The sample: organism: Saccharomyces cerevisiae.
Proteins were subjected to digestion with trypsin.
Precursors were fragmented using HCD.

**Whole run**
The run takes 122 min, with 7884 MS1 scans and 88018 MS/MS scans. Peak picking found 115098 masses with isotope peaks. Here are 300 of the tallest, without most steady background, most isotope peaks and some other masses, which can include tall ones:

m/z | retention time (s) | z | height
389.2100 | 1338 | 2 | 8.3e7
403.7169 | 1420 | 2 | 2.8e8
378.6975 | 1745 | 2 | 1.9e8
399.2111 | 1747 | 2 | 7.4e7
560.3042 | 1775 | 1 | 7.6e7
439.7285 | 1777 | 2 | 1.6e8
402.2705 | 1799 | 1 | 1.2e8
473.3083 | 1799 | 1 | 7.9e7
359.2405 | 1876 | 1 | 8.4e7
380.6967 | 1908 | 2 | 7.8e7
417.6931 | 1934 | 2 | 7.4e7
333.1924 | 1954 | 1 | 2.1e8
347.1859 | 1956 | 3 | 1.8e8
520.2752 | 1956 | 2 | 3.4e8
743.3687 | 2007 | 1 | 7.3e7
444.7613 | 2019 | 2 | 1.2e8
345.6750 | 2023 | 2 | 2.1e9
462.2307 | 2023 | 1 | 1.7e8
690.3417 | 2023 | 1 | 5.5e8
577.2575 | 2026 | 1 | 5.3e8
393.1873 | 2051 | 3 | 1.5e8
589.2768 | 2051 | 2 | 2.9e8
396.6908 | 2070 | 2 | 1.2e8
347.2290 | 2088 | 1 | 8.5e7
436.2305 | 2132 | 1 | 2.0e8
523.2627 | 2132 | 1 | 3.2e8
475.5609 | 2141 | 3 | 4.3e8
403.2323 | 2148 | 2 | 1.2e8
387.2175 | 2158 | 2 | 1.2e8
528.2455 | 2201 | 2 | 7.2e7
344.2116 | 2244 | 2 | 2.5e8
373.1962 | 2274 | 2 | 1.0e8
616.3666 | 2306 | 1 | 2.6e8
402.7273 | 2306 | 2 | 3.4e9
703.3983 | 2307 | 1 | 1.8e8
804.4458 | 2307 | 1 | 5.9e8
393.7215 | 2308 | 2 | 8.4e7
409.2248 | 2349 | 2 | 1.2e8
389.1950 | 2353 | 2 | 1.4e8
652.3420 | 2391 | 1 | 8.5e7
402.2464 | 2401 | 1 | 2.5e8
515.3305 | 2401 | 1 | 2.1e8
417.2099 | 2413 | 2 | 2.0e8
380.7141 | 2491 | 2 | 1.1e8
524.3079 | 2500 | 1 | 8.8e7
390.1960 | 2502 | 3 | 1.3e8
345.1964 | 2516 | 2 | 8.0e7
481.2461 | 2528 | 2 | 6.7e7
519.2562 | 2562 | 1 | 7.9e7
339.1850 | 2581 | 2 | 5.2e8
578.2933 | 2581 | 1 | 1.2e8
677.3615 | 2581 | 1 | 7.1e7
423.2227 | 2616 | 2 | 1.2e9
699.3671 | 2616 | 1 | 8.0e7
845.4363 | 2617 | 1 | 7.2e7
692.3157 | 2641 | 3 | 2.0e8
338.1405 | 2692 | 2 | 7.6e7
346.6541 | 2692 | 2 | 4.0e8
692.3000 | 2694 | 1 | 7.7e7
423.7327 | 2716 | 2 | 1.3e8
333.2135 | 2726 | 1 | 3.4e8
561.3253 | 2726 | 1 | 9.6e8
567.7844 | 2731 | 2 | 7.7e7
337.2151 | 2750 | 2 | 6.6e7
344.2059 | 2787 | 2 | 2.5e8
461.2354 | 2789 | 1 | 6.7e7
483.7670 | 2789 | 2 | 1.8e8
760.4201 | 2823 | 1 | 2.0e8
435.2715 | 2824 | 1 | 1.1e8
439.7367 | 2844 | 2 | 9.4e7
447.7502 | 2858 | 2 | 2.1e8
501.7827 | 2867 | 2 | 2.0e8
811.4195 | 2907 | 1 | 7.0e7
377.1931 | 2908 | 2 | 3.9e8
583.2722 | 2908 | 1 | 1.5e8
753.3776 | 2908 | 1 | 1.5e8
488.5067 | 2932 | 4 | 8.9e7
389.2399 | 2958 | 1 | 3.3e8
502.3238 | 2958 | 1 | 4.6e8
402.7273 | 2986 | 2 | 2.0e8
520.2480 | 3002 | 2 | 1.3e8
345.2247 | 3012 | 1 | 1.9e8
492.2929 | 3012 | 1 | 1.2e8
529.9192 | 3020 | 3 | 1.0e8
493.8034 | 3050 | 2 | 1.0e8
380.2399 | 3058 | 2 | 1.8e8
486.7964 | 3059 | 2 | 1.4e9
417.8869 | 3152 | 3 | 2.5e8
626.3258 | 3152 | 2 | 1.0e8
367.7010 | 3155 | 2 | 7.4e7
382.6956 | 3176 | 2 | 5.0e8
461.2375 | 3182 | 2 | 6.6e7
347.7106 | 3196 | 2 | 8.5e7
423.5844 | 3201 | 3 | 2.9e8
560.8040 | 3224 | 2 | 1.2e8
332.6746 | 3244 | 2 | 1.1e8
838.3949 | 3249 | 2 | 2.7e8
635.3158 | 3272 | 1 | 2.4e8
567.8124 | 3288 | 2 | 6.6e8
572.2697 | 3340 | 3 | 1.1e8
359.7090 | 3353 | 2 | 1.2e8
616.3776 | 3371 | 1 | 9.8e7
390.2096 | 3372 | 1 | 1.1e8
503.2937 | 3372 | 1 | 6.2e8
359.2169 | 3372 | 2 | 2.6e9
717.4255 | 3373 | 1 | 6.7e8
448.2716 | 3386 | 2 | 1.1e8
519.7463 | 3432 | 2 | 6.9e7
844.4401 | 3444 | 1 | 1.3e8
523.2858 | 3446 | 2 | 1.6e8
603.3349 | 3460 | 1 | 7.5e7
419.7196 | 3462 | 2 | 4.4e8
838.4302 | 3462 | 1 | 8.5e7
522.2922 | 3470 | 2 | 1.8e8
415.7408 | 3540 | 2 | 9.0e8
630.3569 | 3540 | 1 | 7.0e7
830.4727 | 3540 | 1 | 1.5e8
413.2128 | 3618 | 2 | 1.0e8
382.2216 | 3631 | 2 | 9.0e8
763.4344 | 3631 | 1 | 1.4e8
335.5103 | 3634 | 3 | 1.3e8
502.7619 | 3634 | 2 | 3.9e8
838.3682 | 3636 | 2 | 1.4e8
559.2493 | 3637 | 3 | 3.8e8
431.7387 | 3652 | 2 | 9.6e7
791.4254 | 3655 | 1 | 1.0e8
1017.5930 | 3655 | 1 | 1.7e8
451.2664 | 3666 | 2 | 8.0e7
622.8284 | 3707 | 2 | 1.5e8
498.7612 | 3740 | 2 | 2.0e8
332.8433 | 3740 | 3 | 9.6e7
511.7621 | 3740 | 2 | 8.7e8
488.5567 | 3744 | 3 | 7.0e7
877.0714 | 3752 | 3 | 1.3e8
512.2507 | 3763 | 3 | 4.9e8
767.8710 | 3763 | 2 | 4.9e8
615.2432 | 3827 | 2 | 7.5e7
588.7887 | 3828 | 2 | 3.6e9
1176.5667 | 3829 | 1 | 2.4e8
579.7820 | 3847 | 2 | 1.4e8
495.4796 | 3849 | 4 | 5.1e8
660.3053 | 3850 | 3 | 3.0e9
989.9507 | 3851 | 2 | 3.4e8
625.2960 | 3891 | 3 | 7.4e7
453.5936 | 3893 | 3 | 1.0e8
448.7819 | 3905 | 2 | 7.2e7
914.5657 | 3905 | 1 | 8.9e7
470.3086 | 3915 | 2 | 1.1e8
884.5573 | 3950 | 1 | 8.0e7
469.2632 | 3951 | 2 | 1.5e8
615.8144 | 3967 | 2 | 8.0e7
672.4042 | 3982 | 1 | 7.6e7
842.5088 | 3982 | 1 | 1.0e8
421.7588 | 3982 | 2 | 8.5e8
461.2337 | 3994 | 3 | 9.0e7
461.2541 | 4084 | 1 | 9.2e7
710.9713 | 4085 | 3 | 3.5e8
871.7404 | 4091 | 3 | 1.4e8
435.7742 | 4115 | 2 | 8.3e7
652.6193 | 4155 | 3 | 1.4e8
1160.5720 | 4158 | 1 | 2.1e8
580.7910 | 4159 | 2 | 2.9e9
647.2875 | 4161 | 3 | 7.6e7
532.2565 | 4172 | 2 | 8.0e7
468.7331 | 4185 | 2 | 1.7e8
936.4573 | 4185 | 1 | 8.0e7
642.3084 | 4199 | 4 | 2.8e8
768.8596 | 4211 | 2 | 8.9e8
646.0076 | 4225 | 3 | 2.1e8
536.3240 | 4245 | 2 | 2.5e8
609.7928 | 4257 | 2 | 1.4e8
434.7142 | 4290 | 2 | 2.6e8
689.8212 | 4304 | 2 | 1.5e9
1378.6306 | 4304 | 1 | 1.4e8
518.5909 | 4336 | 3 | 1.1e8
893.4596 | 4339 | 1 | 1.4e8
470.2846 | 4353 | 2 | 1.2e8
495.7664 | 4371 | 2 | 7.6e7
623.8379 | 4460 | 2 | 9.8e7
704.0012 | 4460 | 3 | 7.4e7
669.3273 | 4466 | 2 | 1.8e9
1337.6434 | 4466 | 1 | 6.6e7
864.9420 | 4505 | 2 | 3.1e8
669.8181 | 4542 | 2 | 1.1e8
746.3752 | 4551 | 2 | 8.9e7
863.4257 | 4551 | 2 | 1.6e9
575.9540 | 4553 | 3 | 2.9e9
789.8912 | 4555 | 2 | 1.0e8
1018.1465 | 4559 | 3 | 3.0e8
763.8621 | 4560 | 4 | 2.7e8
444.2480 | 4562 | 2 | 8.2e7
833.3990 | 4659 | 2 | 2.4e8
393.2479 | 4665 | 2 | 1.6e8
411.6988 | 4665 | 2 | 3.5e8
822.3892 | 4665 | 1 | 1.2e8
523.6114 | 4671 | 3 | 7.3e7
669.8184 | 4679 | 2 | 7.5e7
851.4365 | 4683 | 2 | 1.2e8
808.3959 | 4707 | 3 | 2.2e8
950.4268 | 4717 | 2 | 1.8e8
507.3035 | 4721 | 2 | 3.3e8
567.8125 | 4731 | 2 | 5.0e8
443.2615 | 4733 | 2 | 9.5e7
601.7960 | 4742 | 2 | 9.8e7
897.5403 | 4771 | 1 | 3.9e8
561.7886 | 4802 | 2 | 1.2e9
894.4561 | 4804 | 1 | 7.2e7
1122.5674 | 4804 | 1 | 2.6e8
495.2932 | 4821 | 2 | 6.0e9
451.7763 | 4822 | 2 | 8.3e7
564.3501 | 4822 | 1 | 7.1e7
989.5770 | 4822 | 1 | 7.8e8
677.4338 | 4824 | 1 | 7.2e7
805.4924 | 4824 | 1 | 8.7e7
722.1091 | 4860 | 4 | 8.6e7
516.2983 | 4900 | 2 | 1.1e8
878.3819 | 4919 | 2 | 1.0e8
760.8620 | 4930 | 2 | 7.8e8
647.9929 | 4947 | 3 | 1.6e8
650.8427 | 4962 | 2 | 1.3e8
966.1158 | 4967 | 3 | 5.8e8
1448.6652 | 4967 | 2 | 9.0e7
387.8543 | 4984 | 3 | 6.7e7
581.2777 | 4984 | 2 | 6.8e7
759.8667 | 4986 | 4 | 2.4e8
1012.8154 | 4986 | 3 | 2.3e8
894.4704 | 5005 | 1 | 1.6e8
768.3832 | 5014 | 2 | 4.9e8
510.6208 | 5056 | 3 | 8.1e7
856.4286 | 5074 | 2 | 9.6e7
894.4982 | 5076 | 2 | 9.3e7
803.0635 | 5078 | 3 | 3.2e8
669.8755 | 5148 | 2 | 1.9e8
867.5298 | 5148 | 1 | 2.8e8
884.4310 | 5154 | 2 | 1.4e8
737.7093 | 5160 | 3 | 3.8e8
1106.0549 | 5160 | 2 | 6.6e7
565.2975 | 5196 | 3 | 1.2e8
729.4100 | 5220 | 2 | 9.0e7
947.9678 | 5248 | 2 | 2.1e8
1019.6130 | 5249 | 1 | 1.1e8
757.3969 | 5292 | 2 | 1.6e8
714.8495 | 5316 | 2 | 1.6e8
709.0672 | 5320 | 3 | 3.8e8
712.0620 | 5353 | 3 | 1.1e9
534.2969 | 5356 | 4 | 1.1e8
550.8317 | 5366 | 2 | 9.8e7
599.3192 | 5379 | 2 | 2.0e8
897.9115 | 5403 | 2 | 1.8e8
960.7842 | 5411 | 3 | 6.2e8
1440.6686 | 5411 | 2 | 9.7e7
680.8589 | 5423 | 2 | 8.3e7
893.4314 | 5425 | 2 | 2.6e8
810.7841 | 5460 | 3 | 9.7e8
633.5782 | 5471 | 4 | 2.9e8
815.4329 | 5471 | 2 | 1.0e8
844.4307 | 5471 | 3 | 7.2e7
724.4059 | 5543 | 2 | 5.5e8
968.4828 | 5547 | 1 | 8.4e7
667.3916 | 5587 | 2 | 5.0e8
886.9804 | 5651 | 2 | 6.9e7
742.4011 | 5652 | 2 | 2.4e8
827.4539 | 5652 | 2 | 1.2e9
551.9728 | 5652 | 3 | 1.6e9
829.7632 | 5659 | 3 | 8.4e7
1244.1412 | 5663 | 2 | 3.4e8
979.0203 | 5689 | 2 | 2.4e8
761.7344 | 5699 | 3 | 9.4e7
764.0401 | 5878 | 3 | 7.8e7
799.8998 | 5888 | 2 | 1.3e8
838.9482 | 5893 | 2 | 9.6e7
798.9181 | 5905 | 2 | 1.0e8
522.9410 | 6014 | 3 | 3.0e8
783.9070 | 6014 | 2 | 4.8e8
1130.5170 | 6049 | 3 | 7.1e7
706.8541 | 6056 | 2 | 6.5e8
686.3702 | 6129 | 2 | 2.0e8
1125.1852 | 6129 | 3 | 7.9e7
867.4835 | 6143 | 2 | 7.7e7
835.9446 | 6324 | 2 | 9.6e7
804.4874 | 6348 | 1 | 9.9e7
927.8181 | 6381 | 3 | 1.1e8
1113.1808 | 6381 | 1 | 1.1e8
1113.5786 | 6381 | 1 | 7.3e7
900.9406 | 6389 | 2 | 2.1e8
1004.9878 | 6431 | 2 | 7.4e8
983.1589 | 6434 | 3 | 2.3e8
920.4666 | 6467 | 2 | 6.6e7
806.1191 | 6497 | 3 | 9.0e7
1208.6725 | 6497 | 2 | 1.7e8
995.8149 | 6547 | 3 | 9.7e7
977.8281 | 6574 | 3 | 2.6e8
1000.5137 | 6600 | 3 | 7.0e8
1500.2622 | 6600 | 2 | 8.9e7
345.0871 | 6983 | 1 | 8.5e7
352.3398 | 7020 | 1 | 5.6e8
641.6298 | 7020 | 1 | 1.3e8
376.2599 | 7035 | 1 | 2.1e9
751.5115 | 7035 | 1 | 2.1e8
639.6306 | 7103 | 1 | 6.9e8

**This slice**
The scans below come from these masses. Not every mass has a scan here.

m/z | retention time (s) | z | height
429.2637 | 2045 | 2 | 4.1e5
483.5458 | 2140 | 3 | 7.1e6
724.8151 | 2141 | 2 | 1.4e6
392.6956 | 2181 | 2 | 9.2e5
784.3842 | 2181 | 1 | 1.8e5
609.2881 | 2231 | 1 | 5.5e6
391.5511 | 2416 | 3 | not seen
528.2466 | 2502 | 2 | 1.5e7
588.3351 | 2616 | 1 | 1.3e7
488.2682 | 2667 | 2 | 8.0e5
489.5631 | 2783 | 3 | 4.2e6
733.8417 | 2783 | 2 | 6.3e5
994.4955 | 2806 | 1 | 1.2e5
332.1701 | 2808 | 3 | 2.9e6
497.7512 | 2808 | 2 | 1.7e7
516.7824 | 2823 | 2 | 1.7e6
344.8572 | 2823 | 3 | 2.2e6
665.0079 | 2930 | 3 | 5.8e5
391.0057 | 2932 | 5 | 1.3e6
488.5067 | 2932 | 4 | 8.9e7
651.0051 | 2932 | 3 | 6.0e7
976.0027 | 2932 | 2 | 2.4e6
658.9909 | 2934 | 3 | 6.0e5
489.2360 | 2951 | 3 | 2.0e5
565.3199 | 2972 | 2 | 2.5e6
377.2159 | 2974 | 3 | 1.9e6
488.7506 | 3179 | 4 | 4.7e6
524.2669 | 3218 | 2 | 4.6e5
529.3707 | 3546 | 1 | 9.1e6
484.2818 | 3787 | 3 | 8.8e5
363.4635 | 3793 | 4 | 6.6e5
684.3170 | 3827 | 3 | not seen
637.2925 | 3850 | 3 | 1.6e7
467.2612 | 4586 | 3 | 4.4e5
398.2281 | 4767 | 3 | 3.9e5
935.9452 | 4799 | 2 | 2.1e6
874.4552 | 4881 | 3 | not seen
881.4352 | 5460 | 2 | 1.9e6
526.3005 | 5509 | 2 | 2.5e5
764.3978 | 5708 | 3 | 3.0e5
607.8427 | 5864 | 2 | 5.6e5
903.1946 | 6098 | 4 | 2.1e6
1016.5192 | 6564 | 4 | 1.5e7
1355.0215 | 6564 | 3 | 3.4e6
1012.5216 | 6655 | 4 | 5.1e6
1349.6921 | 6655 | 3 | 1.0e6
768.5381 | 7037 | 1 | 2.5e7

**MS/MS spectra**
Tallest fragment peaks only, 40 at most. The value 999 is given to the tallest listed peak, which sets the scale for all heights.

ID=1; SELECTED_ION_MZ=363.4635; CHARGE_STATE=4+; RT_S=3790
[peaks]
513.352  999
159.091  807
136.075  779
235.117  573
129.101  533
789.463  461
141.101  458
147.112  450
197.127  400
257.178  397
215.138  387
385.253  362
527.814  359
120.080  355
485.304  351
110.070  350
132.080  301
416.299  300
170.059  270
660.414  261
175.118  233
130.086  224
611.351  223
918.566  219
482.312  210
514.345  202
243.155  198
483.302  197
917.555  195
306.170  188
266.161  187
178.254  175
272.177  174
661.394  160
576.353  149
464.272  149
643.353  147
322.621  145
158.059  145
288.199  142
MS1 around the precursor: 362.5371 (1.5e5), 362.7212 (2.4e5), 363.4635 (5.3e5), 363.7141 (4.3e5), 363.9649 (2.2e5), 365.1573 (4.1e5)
ID: IWPHKEFPLRK
Est. probability: 0.99
Matched peaks:
110.070  H immonium
120.080  F immonium
129.101  y1-H2O
130.086  y1-NH3
147.112  y1
159.091  W immonium
235.117  int PH
257.178  y4²⁺
266.161  int HK
272.177  a2
416.299  y3
513.352  y4
527.814  y8²⁺
660.414  y5
789.463  y6
917.555  y7
918.566  y7 M+1

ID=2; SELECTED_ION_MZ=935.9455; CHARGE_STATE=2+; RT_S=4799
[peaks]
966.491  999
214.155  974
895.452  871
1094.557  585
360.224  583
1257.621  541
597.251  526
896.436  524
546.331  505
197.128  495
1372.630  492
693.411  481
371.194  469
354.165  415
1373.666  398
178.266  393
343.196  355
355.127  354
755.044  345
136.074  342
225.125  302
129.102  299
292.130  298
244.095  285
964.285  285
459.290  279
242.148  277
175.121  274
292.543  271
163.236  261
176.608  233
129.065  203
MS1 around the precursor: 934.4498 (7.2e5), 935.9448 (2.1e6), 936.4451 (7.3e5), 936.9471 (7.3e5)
ID: QLEQDYQASDFSVNVK
Est. probability: 0.99
Matched peaks:
129.102  y1-H2O
136.074  Y immonium
214.155  a2
225.125  b2-NH3
242.148  b2
244.095  int QD
292.130  int YQ
343.196  a3
354.165  b3-NH3
360.224  y3
371.194  b3
459.290  y4
546.331  y5
597.251  b5-NH3
895.452  y8
966.491  y9
1094.557  y10
1257.621  y11
1372.630  y12

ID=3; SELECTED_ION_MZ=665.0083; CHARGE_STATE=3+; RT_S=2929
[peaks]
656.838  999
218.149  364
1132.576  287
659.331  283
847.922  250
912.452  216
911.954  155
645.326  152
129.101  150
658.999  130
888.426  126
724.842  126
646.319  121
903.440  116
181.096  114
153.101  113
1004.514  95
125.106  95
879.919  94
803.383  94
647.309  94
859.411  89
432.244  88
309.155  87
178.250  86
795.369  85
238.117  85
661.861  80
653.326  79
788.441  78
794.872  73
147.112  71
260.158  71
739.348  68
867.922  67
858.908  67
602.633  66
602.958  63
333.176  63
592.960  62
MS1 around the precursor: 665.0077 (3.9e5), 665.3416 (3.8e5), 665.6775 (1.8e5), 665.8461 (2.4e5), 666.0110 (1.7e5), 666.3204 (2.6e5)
ID: [+42.0106]-KQEQDQIRNEHIVDAK
Est. probability: 0.55
Alternatives: K[+42.0106]QEQDQIRNEHIVDAK 0.35
Matched peaks (first sequence):
129.101  y1-H2O
147.112  y1
218.149  y2
333.176  y3
432.244  y4
647.309  b10-H2O²⁺
658.999  precursor-H2O³⁺
659.331  precursor-NH3³⁺
661.861  y11²⁺
724.842  b11²⁺
847.922  y14²⁺
879.919  b14-NH3²⁺
888.426  b14²⁺
903.440  y15-NH3²⁺
911.954  y15²⁺
912.452  b7

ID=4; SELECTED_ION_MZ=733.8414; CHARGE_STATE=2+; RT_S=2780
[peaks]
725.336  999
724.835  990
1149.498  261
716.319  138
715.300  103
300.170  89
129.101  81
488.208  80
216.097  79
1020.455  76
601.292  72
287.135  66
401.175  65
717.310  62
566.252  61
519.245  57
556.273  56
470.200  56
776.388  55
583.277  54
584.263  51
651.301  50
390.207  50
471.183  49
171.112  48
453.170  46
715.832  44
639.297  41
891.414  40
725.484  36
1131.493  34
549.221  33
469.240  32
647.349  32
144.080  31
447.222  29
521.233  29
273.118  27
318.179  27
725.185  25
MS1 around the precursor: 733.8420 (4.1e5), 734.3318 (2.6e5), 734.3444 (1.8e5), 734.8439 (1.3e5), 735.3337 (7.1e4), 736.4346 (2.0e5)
ID: [+42.0106]-FKEEDEKESQR
Est. probability: 0.80
Matched peaks:
216.097  int SQ
300.170  b2-H2O
318.179  b2
390.207  y3
447.222  b3
519.245  y4
566.252  y9-H2O²⁺
639.297  y10²⁺
647.349  y5
724.835  precursor-H2O²⁺
725.336  precursor-H2O²⁺ M+1
776.388  y6
891.414  y7
1020.455  y8
1131.493  y9-H2O
1149.498  y9

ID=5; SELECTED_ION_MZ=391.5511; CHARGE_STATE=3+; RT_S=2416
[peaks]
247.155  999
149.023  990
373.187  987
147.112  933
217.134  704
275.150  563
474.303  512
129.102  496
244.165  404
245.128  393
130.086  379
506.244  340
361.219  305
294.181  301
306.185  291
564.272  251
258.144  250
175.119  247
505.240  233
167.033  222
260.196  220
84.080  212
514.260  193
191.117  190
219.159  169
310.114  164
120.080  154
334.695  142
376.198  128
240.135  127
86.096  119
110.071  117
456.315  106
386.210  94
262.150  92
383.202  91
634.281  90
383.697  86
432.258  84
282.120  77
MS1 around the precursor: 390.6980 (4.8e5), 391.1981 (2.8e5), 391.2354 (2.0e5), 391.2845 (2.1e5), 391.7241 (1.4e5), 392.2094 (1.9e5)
ID: unidentified

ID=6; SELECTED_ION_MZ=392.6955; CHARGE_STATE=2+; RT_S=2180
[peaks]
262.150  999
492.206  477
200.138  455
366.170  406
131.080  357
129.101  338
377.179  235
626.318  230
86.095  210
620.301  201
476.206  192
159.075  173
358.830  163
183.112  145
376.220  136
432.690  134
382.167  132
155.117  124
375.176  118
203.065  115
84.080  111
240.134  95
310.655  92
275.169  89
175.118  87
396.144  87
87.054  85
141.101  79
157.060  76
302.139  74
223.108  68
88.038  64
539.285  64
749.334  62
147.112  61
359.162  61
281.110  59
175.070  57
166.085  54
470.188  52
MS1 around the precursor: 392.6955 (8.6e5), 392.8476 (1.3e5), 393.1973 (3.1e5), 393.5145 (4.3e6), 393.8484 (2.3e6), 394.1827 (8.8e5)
ID: SASYTGAK
Est. probability: 0.99
Matched peaks:
84.080  K-NH3 immonium
129.101  y1-H2O
131.080  a2
147.112  y1
159.075  b2
200.138  y2-H2O
275.169  y3
376.220  y4
492.206  b5-H2O
539.285  y5
626.318  y6

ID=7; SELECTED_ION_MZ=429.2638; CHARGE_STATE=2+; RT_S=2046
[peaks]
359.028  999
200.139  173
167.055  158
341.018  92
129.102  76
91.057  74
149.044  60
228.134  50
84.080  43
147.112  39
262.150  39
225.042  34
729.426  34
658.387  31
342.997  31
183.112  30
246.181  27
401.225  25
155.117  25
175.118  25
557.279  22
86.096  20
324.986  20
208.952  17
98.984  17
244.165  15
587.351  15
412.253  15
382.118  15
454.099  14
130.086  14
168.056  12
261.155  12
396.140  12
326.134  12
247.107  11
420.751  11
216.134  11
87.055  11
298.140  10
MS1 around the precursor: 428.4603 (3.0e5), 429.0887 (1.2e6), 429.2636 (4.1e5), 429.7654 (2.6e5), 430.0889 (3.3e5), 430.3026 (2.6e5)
ID: KAAAALAGGK
Est. probability: 0.99
Matched peaks:
84.080  K-NH3 immonium
86.096  L/I immonium
129.102  y1-H2O
130.086  y1-NH3
147.112  y1
183.112  b2-NH3
200.139  b2
261.155  y3
420.751  precursor-NH3²⁺
587.351  y7
658.387  y8
729.426  y9

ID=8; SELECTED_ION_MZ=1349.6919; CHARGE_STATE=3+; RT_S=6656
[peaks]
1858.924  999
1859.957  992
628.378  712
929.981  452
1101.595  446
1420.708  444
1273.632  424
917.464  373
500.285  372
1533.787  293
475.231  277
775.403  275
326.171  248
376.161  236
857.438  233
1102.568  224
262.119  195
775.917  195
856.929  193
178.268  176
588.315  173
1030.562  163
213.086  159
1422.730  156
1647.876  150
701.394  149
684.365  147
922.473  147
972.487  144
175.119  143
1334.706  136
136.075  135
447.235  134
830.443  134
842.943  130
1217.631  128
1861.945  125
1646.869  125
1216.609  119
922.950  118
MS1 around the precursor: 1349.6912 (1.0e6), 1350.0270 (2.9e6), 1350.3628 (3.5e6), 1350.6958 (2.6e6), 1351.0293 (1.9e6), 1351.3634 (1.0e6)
ID: FNNVLLTADKFASAGYMVFVPDILFGDAISSDKPIDR
Est. probability: 0.99
Matched peaks:
136.075  Y immonium
175.119  y1
213.086  int PD
262.119  b2
326.171  int PDI
376.161  b3
447.235  a4
475.231  b4
500.285  y4
588.315  b5
628.378  y5
684.365  b6-NH3
701.394  b6
775.403  b15²⁺
830.443  y7
856.929  b16²⁺
857.438  b16²⁺ M+1
917.464  y8
922.473  b17²⁺
929.981  y17²⁺
1030.562  y9
1101.595  y10
1102.568  y20²⁺
1216.609  y11
1273.632  y12
1334.706  b12
1420.708  y13
1533.787  y14
1646.869  y15
1647.876  y15 M+1
1858.924  y17

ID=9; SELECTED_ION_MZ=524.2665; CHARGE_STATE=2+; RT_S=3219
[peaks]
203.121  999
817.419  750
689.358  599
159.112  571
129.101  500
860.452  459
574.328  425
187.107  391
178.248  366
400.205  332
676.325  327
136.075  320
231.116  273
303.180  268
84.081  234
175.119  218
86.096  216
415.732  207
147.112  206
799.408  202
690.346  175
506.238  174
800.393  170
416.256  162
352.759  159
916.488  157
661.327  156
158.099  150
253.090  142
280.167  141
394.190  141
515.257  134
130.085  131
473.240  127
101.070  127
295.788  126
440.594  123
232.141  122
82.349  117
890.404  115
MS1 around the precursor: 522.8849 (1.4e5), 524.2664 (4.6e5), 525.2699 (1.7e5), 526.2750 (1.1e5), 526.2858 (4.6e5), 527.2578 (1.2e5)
ID: MVQN[+0.9840]GTIAGR
Est. probability: 0.99
Matched peaks:
86.096  L/I immonium
101.070  Q immonium
175.119  y1
203.121  a2
231.116  b2
232.141  y2
303.180  y3
400.205  y8-H2O²⁺
416.256  y4
515.257  precursor-H2O²⁺
574.328  y6
689.358  y7
799.408  y8-H2O
800.393  y8-NH3
817.419  y8
916.488  y9

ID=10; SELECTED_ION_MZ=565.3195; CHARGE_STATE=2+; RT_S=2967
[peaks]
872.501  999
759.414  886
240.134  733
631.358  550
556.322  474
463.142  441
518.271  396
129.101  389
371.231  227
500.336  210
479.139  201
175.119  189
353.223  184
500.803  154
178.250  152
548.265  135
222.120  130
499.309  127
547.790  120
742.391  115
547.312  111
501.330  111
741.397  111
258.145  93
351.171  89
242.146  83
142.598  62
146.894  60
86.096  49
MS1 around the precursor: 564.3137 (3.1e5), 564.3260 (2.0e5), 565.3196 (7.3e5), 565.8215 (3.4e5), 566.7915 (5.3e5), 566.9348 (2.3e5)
ID: EKIQLNQTR
Est. probability: 0.99
Matched peaks:
86.096  L/I immonium
175.119  y1
240.134  b2-H2O
258.145  b2
353.223  b3-H2O
371.231  b3
500.803  y8²⁺
518.271  y4
556.322  precursor-H2O²⁺
631.358  y5
741.397  y6-H2O
742.391  y6-NH3
759.414  y6
872.501  y7

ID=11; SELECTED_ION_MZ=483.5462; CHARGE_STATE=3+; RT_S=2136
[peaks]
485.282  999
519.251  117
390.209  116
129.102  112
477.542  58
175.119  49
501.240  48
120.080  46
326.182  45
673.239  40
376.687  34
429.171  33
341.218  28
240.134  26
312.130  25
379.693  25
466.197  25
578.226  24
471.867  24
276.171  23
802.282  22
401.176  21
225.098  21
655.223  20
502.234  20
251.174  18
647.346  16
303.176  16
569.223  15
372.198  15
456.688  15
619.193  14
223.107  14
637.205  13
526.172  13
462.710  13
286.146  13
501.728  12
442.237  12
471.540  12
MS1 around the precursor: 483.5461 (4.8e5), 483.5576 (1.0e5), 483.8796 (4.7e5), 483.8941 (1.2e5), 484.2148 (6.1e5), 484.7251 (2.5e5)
ID: FKEEDEKESQR with an aluminium ion in place of three protons (+23.958 Da); the site is not settled
Est. probability: 0.90
Matched peaks:
120.080  F immonium
175.119  y1
276.171  b2
303.176  y2
372.198  y3-H2O
379.693  y6-H2O²⁺
390.209  y3
456.688  b7-H2O²⁺
477.542  precursor-H2O³⁺
501.240  y4-H2O
519.251  y4
526.172  int KEED[+23.9581]
578.226  y9-H2O²⁺
647.346  y5
655.223  b5-H2O
673.239  b5
802.282  b6

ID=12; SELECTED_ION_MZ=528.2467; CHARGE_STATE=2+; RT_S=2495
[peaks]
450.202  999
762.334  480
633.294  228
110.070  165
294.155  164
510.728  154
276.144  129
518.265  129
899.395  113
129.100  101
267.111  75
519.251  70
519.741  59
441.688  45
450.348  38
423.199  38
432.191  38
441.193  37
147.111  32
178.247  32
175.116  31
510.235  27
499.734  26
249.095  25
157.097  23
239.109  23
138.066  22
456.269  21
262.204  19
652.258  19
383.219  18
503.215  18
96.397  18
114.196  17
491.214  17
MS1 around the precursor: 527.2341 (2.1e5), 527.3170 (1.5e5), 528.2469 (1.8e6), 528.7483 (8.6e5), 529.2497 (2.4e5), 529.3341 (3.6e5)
ID: GVHEDTQNR
Est. probability: 0.99
Matched peaks:
110.070  H immonium
129.100  a2
157.097  b2
175.116  y1
267.111  int HE
276.144  b3-H2O
294.155  b3
423.199  b4
432.191  b8-H2O²⁺
441.193  b8²⁺
441.688  y7-NH3²⁺
450.202  y7²⁺
491.214  y8-NH3²⁺
499.734  y8²⁺
518.265  y4
519.741  precursor-NH3²⁺
633.294  y5
762.334  y6
899.395  y7

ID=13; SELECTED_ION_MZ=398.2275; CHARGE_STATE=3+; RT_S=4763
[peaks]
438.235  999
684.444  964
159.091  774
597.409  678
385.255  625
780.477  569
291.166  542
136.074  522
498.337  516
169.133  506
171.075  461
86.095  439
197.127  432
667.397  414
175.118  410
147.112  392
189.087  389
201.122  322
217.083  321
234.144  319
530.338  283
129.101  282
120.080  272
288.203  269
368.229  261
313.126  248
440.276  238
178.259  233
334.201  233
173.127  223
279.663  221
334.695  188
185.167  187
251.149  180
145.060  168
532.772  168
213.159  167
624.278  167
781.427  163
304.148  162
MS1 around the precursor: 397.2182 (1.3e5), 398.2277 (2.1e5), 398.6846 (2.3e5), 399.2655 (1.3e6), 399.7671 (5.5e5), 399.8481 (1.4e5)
ID: TDPVLHIELR
Est. probability: 0.99
Matched peaks:
86.095  L/I immonium
175.118  y1
189.087  a2
217.083  b2
288.203  y2
334.201  y5²⁺
440.276  y7²⁺
530.338  y4
667.397  y5
780.477  y6

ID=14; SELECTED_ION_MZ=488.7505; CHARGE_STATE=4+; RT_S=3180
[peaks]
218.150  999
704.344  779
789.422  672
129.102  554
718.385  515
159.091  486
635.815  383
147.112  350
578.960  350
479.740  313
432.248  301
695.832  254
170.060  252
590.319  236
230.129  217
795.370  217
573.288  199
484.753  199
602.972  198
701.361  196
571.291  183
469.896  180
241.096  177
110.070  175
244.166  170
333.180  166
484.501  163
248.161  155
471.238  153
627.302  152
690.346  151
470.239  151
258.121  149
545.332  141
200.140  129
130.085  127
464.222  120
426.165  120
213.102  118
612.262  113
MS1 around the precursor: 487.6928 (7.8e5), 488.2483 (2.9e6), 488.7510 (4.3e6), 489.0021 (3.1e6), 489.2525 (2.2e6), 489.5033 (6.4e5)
ID: KQEQDQIRN[+0.9840]EHIVDAK
Est. probability: 0.60
Alternatives: KQ[+0.9840]EQDQIRNEHIVDAK 0.10; KQEQDQ[+0.9840]IRNEHIVDAK 0.10; KQEQ[+0.9840]DQIRNEHIVDAK 0.10
Matched peaks (first sequence):
110.070  H immonium
129.102  y1-H2O
130.085  y1-NH3
147.112  y1
200.140  y2-H2O
218.150  y2
333.180  y3
432.248  y4
469.896  b11³⁺
484.501  precursor-NH3⁴⁺
484.753  precursor-NH3⁴⁺ M+1
545.332  y5
571.291  b9²⁺
578.960  b14³⁺
612.262  b5-NH3
627.302  b10-NH3²⁺
635.815  b10²⁺
695.832  b11-NH3²⁺
704.344  b11²⁺

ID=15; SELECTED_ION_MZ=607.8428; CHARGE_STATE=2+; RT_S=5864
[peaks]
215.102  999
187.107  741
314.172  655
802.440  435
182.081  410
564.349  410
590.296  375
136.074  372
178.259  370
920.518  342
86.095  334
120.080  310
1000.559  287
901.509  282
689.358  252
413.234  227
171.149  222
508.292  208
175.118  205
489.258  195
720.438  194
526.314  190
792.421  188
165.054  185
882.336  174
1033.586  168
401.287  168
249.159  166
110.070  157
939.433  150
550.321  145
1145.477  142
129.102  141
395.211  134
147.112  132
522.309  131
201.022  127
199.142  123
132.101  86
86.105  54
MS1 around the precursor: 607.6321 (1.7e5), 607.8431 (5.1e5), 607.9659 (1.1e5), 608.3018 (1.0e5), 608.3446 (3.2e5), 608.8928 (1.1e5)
ID: DVVVLVTHGIY
Est. probability: 0.99
Matched peaks:
86.095  L/I immonium
110.070  H immonium
136.074  Y immonium
171.149  int VV-CO
182.081  y1
187.107  a2
199.142  int VV
215.102  b2
314.172  b3
413.234  b4
508.292  b10-H2O²⁺
526.314  b5
550.321  y10²⁺
590.296  y5
689.358  y6
802.440  y7
901.509  y8
920.518  b9
1000.559  y9
1033.586  b10

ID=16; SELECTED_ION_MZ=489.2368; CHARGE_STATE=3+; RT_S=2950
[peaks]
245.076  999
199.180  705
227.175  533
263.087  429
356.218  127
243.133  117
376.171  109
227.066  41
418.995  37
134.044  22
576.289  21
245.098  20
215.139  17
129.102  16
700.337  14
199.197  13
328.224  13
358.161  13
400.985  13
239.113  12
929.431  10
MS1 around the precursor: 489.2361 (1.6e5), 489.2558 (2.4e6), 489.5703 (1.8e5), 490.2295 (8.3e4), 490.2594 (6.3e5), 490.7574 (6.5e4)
ID: GQTHIESHNWTR
Est. probability: 0.60
Matched peaks:
576.289  y4
929.431  y7

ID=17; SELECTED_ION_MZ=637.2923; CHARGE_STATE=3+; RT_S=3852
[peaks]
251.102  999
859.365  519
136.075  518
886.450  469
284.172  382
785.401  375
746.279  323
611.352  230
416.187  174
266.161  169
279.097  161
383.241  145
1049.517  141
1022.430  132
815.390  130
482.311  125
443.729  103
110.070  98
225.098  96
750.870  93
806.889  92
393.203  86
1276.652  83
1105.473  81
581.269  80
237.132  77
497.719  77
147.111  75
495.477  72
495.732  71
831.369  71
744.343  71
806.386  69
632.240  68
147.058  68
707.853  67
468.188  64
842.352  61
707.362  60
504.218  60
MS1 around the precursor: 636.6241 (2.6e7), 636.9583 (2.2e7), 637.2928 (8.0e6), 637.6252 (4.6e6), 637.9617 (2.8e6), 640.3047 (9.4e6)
ID: no confident match

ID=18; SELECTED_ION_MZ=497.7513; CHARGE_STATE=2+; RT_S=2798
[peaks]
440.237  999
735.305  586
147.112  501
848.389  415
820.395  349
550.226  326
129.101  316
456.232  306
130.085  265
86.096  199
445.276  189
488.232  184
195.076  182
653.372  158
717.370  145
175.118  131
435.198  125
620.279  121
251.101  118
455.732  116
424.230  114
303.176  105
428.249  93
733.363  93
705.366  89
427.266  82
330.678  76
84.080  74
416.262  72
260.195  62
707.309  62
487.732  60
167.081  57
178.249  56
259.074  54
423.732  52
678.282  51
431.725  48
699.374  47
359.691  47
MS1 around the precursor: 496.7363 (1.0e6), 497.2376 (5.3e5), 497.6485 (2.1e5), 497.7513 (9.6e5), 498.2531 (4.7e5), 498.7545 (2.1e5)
ID: DYRDQGIK
Est. probability: 0.99
Matched peaks:
84.080  K-NH3 immonium
86.096  L/I immonium
129.101  y1-H2O
130.085  y1-NH3
147.112  y1
251.101  a2
260.195  y2
427.266  y4-H2O
428.249  y4-NH3
431.725  y7-NH3²⁺
435.198  b3
440.237  y7²⁺
445.276  y4
550.226  b4
678.282  b5
699.374  y6-NH3
707.309  a6
735.305  b6
820.395  a7
848.389  b7

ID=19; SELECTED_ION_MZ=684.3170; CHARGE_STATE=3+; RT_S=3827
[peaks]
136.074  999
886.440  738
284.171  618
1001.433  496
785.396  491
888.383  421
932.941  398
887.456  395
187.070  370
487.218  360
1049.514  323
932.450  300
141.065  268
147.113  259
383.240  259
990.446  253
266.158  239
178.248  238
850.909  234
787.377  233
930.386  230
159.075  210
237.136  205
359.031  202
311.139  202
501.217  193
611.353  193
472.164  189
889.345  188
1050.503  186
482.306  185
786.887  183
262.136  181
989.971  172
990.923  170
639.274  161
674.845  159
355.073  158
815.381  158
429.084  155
ID: unidentified

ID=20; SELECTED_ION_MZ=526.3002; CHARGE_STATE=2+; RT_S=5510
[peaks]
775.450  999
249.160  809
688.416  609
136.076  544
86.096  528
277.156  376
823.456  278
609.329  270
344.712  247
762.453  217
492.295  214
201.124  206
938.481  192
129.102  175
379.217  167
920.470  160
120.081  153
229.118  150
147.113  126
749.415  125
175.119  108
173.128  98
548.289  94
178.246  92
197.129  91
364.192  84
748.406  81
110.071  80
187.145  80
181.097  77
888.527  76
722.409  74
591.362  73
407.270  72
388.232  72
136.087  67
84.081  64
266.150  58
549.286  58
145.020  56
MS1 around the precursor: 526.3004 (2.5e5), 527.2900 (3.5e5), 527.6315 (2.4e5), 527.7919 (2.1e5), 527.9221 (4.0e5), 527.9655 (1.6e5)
ID: YLSPVLGFR
Est. probability: 0.99
Matched peaks:
86.096  L/I immonium
120.081  F immonium
136.076  Y immonium
173.128  int LS-CO
175.119  y1
197.129  int PV
201.124  int LS
249.160  a2
277.156  b2
344.712  y6²⁺
364.192  b3
379.217  y7-H2O²⁺
388.232  y7²⁺
492.295  y4
591.362  y5
688.416  y6
775.450  y7
888.527  y8

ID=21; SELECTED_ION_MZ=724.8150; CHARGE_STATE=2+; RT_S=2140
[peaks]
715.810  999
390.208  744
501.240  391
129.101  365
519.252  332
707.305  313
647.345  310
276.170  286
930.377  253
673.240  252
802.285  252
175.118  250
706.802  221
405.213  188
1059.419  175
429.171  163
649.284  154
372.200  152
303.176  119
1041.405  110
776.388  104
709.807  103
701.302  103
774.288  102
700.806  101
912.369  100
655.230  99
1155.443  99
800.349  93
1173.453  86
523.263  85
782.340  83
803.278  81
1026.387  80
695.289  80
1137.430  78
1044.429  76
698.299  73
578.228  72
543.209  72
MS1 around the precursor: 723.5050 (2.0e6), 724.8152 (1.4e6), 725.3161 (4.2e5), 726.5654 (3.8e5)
Same neutral mass as scan 11, at another charge and at about the same time. Recurring here: scan 11's b2, b5, b6, y1, y2, y3, y4 and y5.
ID: FKEEDEKESQR with an aluminium ion in place of three protons (+23.958 Da) (unlocalised)
Est. probability: 0.90
Matched peaks:
175.118  y1
276.170  b2
303.176  y2
372.200  y3-H2O
390.208  y3
405.213  b3
501.240  y4-H2O
519.252  y4
578.228  y9-H2O²⁺
647.345  y5
655.230  b5-H2O
673.240  b5
715.810  precursor-H2O²⁺
774.288  a6
776.388  y6
802.285  b6
912.369  b7-H2O
930.377  b7
1041.405  b8-H2O
1059.419  b8
1155.443  y9-H2O
1173.453  y9

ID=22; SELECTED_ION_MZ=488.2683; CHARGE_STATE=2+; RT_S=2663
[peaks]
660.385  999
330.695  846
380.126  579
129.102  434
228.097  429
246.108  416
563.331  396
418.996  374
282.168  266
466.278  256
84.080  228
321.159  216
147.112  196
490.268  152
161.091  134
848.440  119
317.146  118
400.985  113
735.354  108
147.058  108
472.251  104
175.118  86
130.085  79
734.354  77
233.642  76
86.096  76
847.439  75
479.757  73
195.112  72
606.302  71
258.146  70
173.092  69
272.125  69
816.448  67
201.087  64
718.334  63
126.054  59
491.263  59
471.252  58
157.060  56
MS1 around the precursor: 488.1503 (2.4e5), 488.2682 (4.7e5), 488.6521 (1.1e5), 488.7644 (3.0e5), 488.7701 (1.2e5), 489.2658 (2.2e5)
ID: KLQDAVC[+71.0371]K
Est. probability: 0.90
Matched peaks:
84.080  K-NH3 immonium
86.096  L/I immonium
129.102  y1-H2O
130.085  y1-NH3
147.112  y1
321.159  y2
479.757  precursor-NH3²⁺
491.263  y4
606.302  y5
734.354  y6
847.439  y7

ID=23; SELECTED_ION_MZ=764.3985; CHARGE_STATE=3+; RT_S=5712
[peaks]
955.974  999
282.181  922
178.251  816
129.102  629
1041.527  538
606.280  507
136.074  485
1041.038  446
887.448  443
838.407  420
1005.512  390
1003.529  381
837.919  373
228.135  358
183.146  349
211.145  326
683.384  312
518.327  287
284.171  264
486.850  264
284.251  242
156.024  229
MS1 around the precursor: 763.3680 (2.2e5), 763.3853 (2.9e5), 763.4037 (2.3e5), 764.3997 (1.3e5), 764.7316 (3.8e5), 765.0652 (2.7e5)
ID: PLAVHVVNVLGGREEDGWSEK
Est. probability: 0.90
Matched peaks:
129.102  y1-H2O
183.146  a2
211.145  b2
228.135  int LGG
282.181  b3
606.280  y5
837.919  y15²⁺
887.448  y16²⁺
955.974  y17²⁺
1005.512  y18²⁺
1041.038  y19²⁺

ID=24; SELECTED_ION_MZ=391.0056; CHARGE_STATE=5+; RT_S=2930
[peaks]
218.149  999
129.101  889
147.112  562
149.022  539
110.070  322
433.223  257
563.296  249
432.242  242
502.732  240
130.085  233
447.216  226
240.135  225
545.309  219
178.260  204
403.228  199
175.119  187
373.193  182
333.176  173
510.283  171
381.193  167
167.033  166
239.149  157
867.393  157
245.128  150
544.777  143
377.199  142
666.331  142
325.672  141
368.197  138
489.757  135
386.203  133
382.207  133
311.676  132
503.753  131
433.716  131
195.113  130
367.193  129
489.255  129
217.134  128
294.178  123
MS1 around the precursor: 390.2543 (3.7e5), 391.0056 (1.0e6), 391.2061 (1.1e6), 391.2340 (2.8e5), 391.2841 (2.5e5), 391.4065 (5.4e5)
ID: KQEQDQIRNEHIVDAK
Est. probability: 0.90
Matched peaks:
110.070  H immonium
129.101  y1-H2O
130.085  y1-NH3
147.112  y1
218.149  y2
239.149  b2-H2O
240.135  b2-NH3
333.176  y3
368.197  b3-H2O
386.203  b3
432.242  y4

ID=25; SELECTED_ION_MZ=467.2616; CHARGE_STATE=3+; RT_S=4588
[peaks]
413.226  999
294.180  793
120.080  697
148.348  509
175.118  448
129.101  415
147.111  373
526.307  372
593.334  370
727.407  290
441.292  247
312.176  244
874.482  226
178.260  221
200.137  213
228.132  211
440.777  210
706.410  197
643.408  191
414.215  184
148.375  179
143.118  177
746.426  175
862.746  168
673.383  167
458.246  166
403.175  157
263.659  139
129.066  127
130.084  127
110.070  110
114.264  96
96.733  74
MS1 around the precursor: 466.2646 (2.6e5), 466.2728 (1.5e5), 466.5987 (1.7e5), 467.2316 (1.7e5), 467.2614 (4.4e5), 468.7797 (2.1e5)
ID: GALKVEEFITHR
Est. probability: 0.99
Matched peaks:
110.070  H immonium
120.080  F immonium
129.066  b2
175.118  y1
263.659  y4²⁺
312.176  y2
413.226  y3
526.307  y4
673.383  y5
727.407  b7
874.482  b8

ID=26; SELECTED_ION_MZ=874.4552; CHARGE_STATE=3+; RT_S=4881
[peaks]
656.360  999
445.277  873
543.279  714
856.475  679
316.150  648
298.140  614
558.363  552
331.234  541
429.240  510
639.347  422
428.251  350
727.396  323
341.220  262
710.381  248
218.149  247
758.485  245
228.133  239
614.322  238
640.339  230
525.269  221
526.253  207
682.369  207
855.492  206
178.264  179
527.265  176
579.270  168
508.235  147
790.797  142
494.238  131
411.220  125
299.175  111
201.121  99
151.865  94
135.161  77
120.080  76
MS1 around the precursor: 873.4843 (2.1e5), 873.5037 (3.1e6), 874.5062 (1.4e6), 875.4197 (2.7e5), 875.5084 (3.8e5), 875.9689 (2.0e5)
ID: unidentified

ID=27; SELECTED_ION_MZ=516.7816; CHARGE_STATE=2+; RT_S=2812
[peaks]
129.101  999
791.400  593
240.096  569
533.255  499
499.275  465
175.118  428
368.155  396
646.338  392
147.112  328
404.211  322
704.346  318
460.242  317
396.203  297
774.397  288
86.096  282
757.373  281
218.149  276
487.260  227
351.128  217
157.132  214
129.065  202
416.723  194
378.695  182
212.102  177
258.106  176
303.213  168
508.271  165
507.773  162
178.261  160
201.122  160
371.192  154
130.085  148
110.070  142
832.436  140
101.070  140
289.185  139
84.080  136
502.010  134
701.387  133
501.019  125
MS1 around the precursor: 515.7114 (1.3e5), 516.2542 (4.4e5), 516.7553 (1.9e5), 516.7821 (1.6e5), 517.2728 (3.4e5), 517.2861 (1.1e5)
ID: LSKELEDAK
Est. probability: 0.99
Matched peaks:
84.080  K-NH3 immonium
86.096  L/I immonium
129.101  y1-H2O
130.085  y1-NH3
147.112  y1
201.122  b2
218.149  y2
416.723  y7²⁺
460.242  y8²⁺
507.773  precursor-H2O²⁺
508.271  precursor-NH3²⁺
704.346  y6
832.436  y7

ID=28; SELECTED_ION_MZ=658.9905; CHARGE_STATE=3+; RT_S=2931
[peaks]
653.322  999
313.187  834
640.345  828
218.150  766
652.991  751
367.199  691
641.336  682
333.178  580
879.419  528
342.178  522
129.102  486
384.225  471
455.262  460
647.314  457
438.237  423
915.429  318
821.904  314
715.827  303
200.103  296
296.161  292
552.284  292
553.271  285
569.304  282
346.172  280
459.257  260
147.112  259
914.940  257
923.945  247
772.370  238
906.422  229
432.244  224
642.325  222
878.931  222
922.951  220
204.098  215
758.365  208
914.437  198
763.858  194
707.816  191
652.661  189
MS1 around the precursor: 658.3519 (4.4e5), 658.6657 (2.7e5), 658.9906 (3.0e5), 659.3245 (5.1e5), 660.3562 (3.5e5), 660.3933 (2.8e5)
ID: KQEQDQIRNEHIVDAK and an aluminium ion in place of three protons (+23.958 Da), position not fixed by the fragments
Est. probability: 0.40
Matched peaks:
129.102  y1-H2O
147.112  y1
218.150  y2
333.178  y3
432.244  y4
553.271  y9²⁺
652.991  precursor-H2O³⁺
653.322  precursor-NH3³⁺
715.827  b11²⁺
763.858  b12-NH3²⁺
772.370  b12²⁺
821.904  b13²⁺
879.419  b14²⁺
906.422  b15-NH3²⁺
914.940  b15²⁺
915.429  y15-NH3²⁺
923.945  y15²⁺

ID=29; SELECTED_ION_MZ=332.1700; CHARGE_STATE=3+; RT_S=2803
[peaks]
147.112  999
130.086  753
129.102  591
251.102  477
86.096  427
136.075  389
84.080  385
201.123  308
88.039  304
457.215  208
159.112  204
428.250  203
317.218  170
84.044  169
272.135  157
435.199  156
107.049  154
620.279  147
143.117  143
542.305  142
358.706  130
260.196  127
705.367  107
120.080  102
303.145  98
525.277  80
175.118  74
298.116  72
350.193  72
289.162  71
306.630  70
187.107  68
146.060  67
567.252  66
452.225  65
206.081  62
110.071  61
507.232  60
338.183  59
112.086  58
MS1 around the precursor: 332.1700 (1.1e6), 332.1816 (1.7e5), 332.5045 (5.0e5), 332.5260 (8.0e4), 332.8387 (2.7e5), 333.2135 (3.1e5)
The same neutral mass as scan 18, in a different charge state and at about the same time. The peaks in common include scan 18's b3, y1 and y2.
ID: DYRDQGIK
Est. probability: 0.99
Matched peaks:
84.044  Q-NH3 immonium
84.080  K-NH3 immonium
86.096  L/I immonium
88.039  a1
112.086  R-NH3 immonium
129.102  y1-H2O
130.086  y1-NH3
136.075  Y immonium
147.112  y1
159.112  y3²⁺
251.102  a2
260.196  y2
272.135  int RD
317.218  y3
350.193  y6-NH3²⁺
358.706  y6²⁺
428.250  y4-NH3
435.199  b3
457.215  int RDQG

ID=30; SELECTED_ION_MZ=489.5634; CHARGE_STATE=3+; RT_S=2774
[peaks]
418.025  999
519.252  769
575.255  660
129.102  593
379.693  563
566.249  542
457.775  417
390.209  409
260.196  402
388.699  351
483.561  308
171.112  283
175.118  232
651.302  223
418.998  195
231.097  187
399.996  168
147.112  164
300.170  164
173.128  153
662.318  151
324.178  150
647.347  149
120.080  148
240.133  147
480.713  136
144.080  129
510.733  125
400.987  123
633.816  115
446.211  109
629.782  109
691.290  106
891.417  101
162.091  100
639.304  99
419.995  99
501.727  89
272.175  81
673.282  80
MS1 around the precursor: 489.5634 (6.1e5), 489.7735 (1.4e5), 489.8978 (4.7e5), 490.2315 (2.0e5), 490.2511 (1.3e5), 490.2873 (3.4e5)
Against scan 11, this peptide measures about 18.05 Da heavier. Recurring here: scan 11's y1, y3, y4 and y5. Moved by the same mass: scan 11's b5 to 691.290.
ID: [+42.0106]-FKEEDEKESQR
Est. probability: 0.85
Matched peaks:
120.080  F immonium
162.091  a1
175.118  y1
300.170  b2-H2O
324.178  y5²⁺
379.693  y6-H2O²⁺
388.699  y6²⁺
390.209  y3
446.211  y7²⁺
483.561  precursor-H2O³⁺
501.727  y8-H2O²⁺
510.733  y8²⁺
519.252  y4
566.249  y9-H2O²⁺
575.255  y9²⁺
639.304  y10²⁺
647.347  y5
673.282  b5-H2O
691.290  b5
891.417  y7

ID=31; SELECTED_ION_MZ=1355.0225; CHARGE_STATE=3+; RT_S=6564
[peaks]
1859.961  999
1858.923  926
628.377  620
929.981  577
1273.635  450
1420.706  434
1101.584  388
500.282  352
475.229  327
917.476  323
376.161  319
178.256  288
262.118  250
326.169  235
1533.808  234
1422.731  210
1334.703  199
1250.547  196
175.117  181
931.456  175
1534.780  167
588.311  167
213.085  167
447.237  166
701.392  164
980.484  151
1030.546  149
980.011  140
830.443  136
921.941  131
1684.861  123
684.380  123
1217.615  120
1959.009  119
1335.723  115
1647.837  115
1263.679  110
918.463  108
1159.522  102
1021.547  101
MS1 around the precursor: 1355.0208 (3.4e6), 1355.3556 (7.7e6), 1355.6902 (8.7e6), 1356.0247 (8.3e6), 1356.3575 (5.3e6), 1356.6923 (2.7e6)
Compared with scan 8, this peptide measures about 15.99 Da heavier. Shared peaks include scan 8's y8, y9, y10, y12, y13, y14, y17 and y17²⁺.
ID: FNNVLLTADKFASAGYM[+15.9949]VFVPDILFGDAISSDKPIDR
Est. probability: 0.99
Matched peaks:
175.117  y1
213.085  int PD
262.118  b2
326.169  int PDI
376.161  b3
447.237  a4
475.229  b4
500.282  y4
588.311  b5
628.377  y5
684.380  b6-NH3
701.392  b6
830.443  y7
917.476  y8
921.941  b17-NH3²⁺
929.981  y17²⁺
1030.546  y9
1101.584  y10
1263.679  b11
1273.635  y12
1334.703  b12
1420.706  y13
1533.808  y14
1858.923  y17

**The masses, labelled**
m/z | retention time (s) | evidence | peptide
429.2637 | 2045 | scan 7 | KAAAALAGGK
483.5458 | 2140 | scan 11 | FKEEDEKESQR with an aluminium ion in place of three protons (+23.958 Da) (unlocalised)
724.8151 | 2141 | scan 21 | FKEEDEKESQR plus an aluminium ion in place of three protons (+23.958 Da), site not determined
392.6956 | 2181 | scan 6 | SASYTGAK
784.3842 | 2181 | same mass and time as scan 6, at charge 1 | SASYTGAK
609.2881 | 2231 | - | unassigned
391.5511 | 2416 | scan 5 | unassigned
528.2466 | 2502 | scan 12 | GVHEDTQNR
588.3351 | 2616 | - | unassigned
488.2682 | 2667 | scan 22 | KLQDAVC[+71.0371]K
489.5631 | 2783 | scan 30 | [+42.0106]-FKEEDEKESQR
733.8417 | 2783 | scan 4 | [+42.0106]-FKEEDEKESQR (uncertain)
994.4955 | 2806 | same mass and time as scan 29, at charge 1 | DYRDQGIK
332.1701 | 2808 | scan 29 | DYRDQGIK
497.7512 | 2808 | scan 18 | DYRDQGIK
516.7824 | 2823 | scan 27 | LSKELEDAK
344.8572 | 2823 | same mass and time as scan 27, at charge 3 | LSKELEDAK
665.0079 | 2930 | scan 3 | [+42.0106]-KQEQDQIRNEHIVDAK (site uncertain)
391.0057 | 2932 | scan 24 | KQEQDQIRNEHIVDAK
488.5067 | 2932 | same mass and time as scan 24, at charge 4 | KQEQDQIRNEHIVDAK
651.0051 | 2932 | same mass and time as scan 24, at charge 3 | KQEQDQIRNEHIVDAK
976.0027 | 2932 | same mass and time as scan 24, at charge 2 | KQEQDQIRNEHIVDAK
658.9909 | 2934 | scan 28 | KQEQDQIRNEHIVDAK plus an aluminium ion in place of three protons (+23.958 Da), site not determined (only a guess)
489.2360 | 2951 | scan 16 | GQTHIESHNWTR (uncertain)
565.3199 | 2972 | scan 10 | EKIQLNQTR
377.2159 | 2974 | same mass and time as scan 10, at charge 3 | EKIQLNQTR
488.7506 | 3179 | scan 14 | KQEQDQIRN[+0.9840]EHIVDAK (site uncertain)
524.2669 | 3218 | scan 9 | MVQN[+0.9840]GTIAGR
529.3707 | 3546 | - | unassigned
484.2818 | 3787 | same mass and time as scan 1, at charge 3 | IWPHKEFPLRK
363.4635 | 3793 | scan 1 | IWPHKEFPLRK
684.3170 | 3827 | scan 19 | unassigned
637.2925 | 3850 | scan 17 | unassigned
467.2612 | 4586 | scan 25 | GALKVEEFITHR
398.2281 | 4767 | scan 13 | TDPVLHIELR
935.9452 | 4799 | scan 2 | QLEQDYQASDFSVNVK
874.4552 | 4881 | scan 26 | unassigned
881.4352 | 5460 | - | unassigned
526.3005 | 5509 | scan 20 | YLSPVLGFR
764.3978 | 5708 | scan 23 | PLAVHVVNVLGGREEDGWSEK
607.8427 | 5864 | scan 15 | DVVVLVTHGIY
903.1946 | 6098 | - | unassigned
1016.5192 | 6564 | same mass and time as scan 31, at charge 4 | FNNVLLTADKFASAGYM[+15.9949]VFVPDILFGDAISSDKPIDR
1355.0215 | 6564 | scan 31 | FNNVLLTADKFASAGYM[+15.9949]VFVPDILFGDAISSDKPIDR
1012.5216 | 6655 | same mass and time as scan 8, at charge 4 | FNNVLLTADKFASAGYMVFVPDILFGDAISSDKPIDR
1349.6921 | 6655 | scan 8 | FNNVLLTADKFASAGYMVFVPDILFGDAISSDKPIDR
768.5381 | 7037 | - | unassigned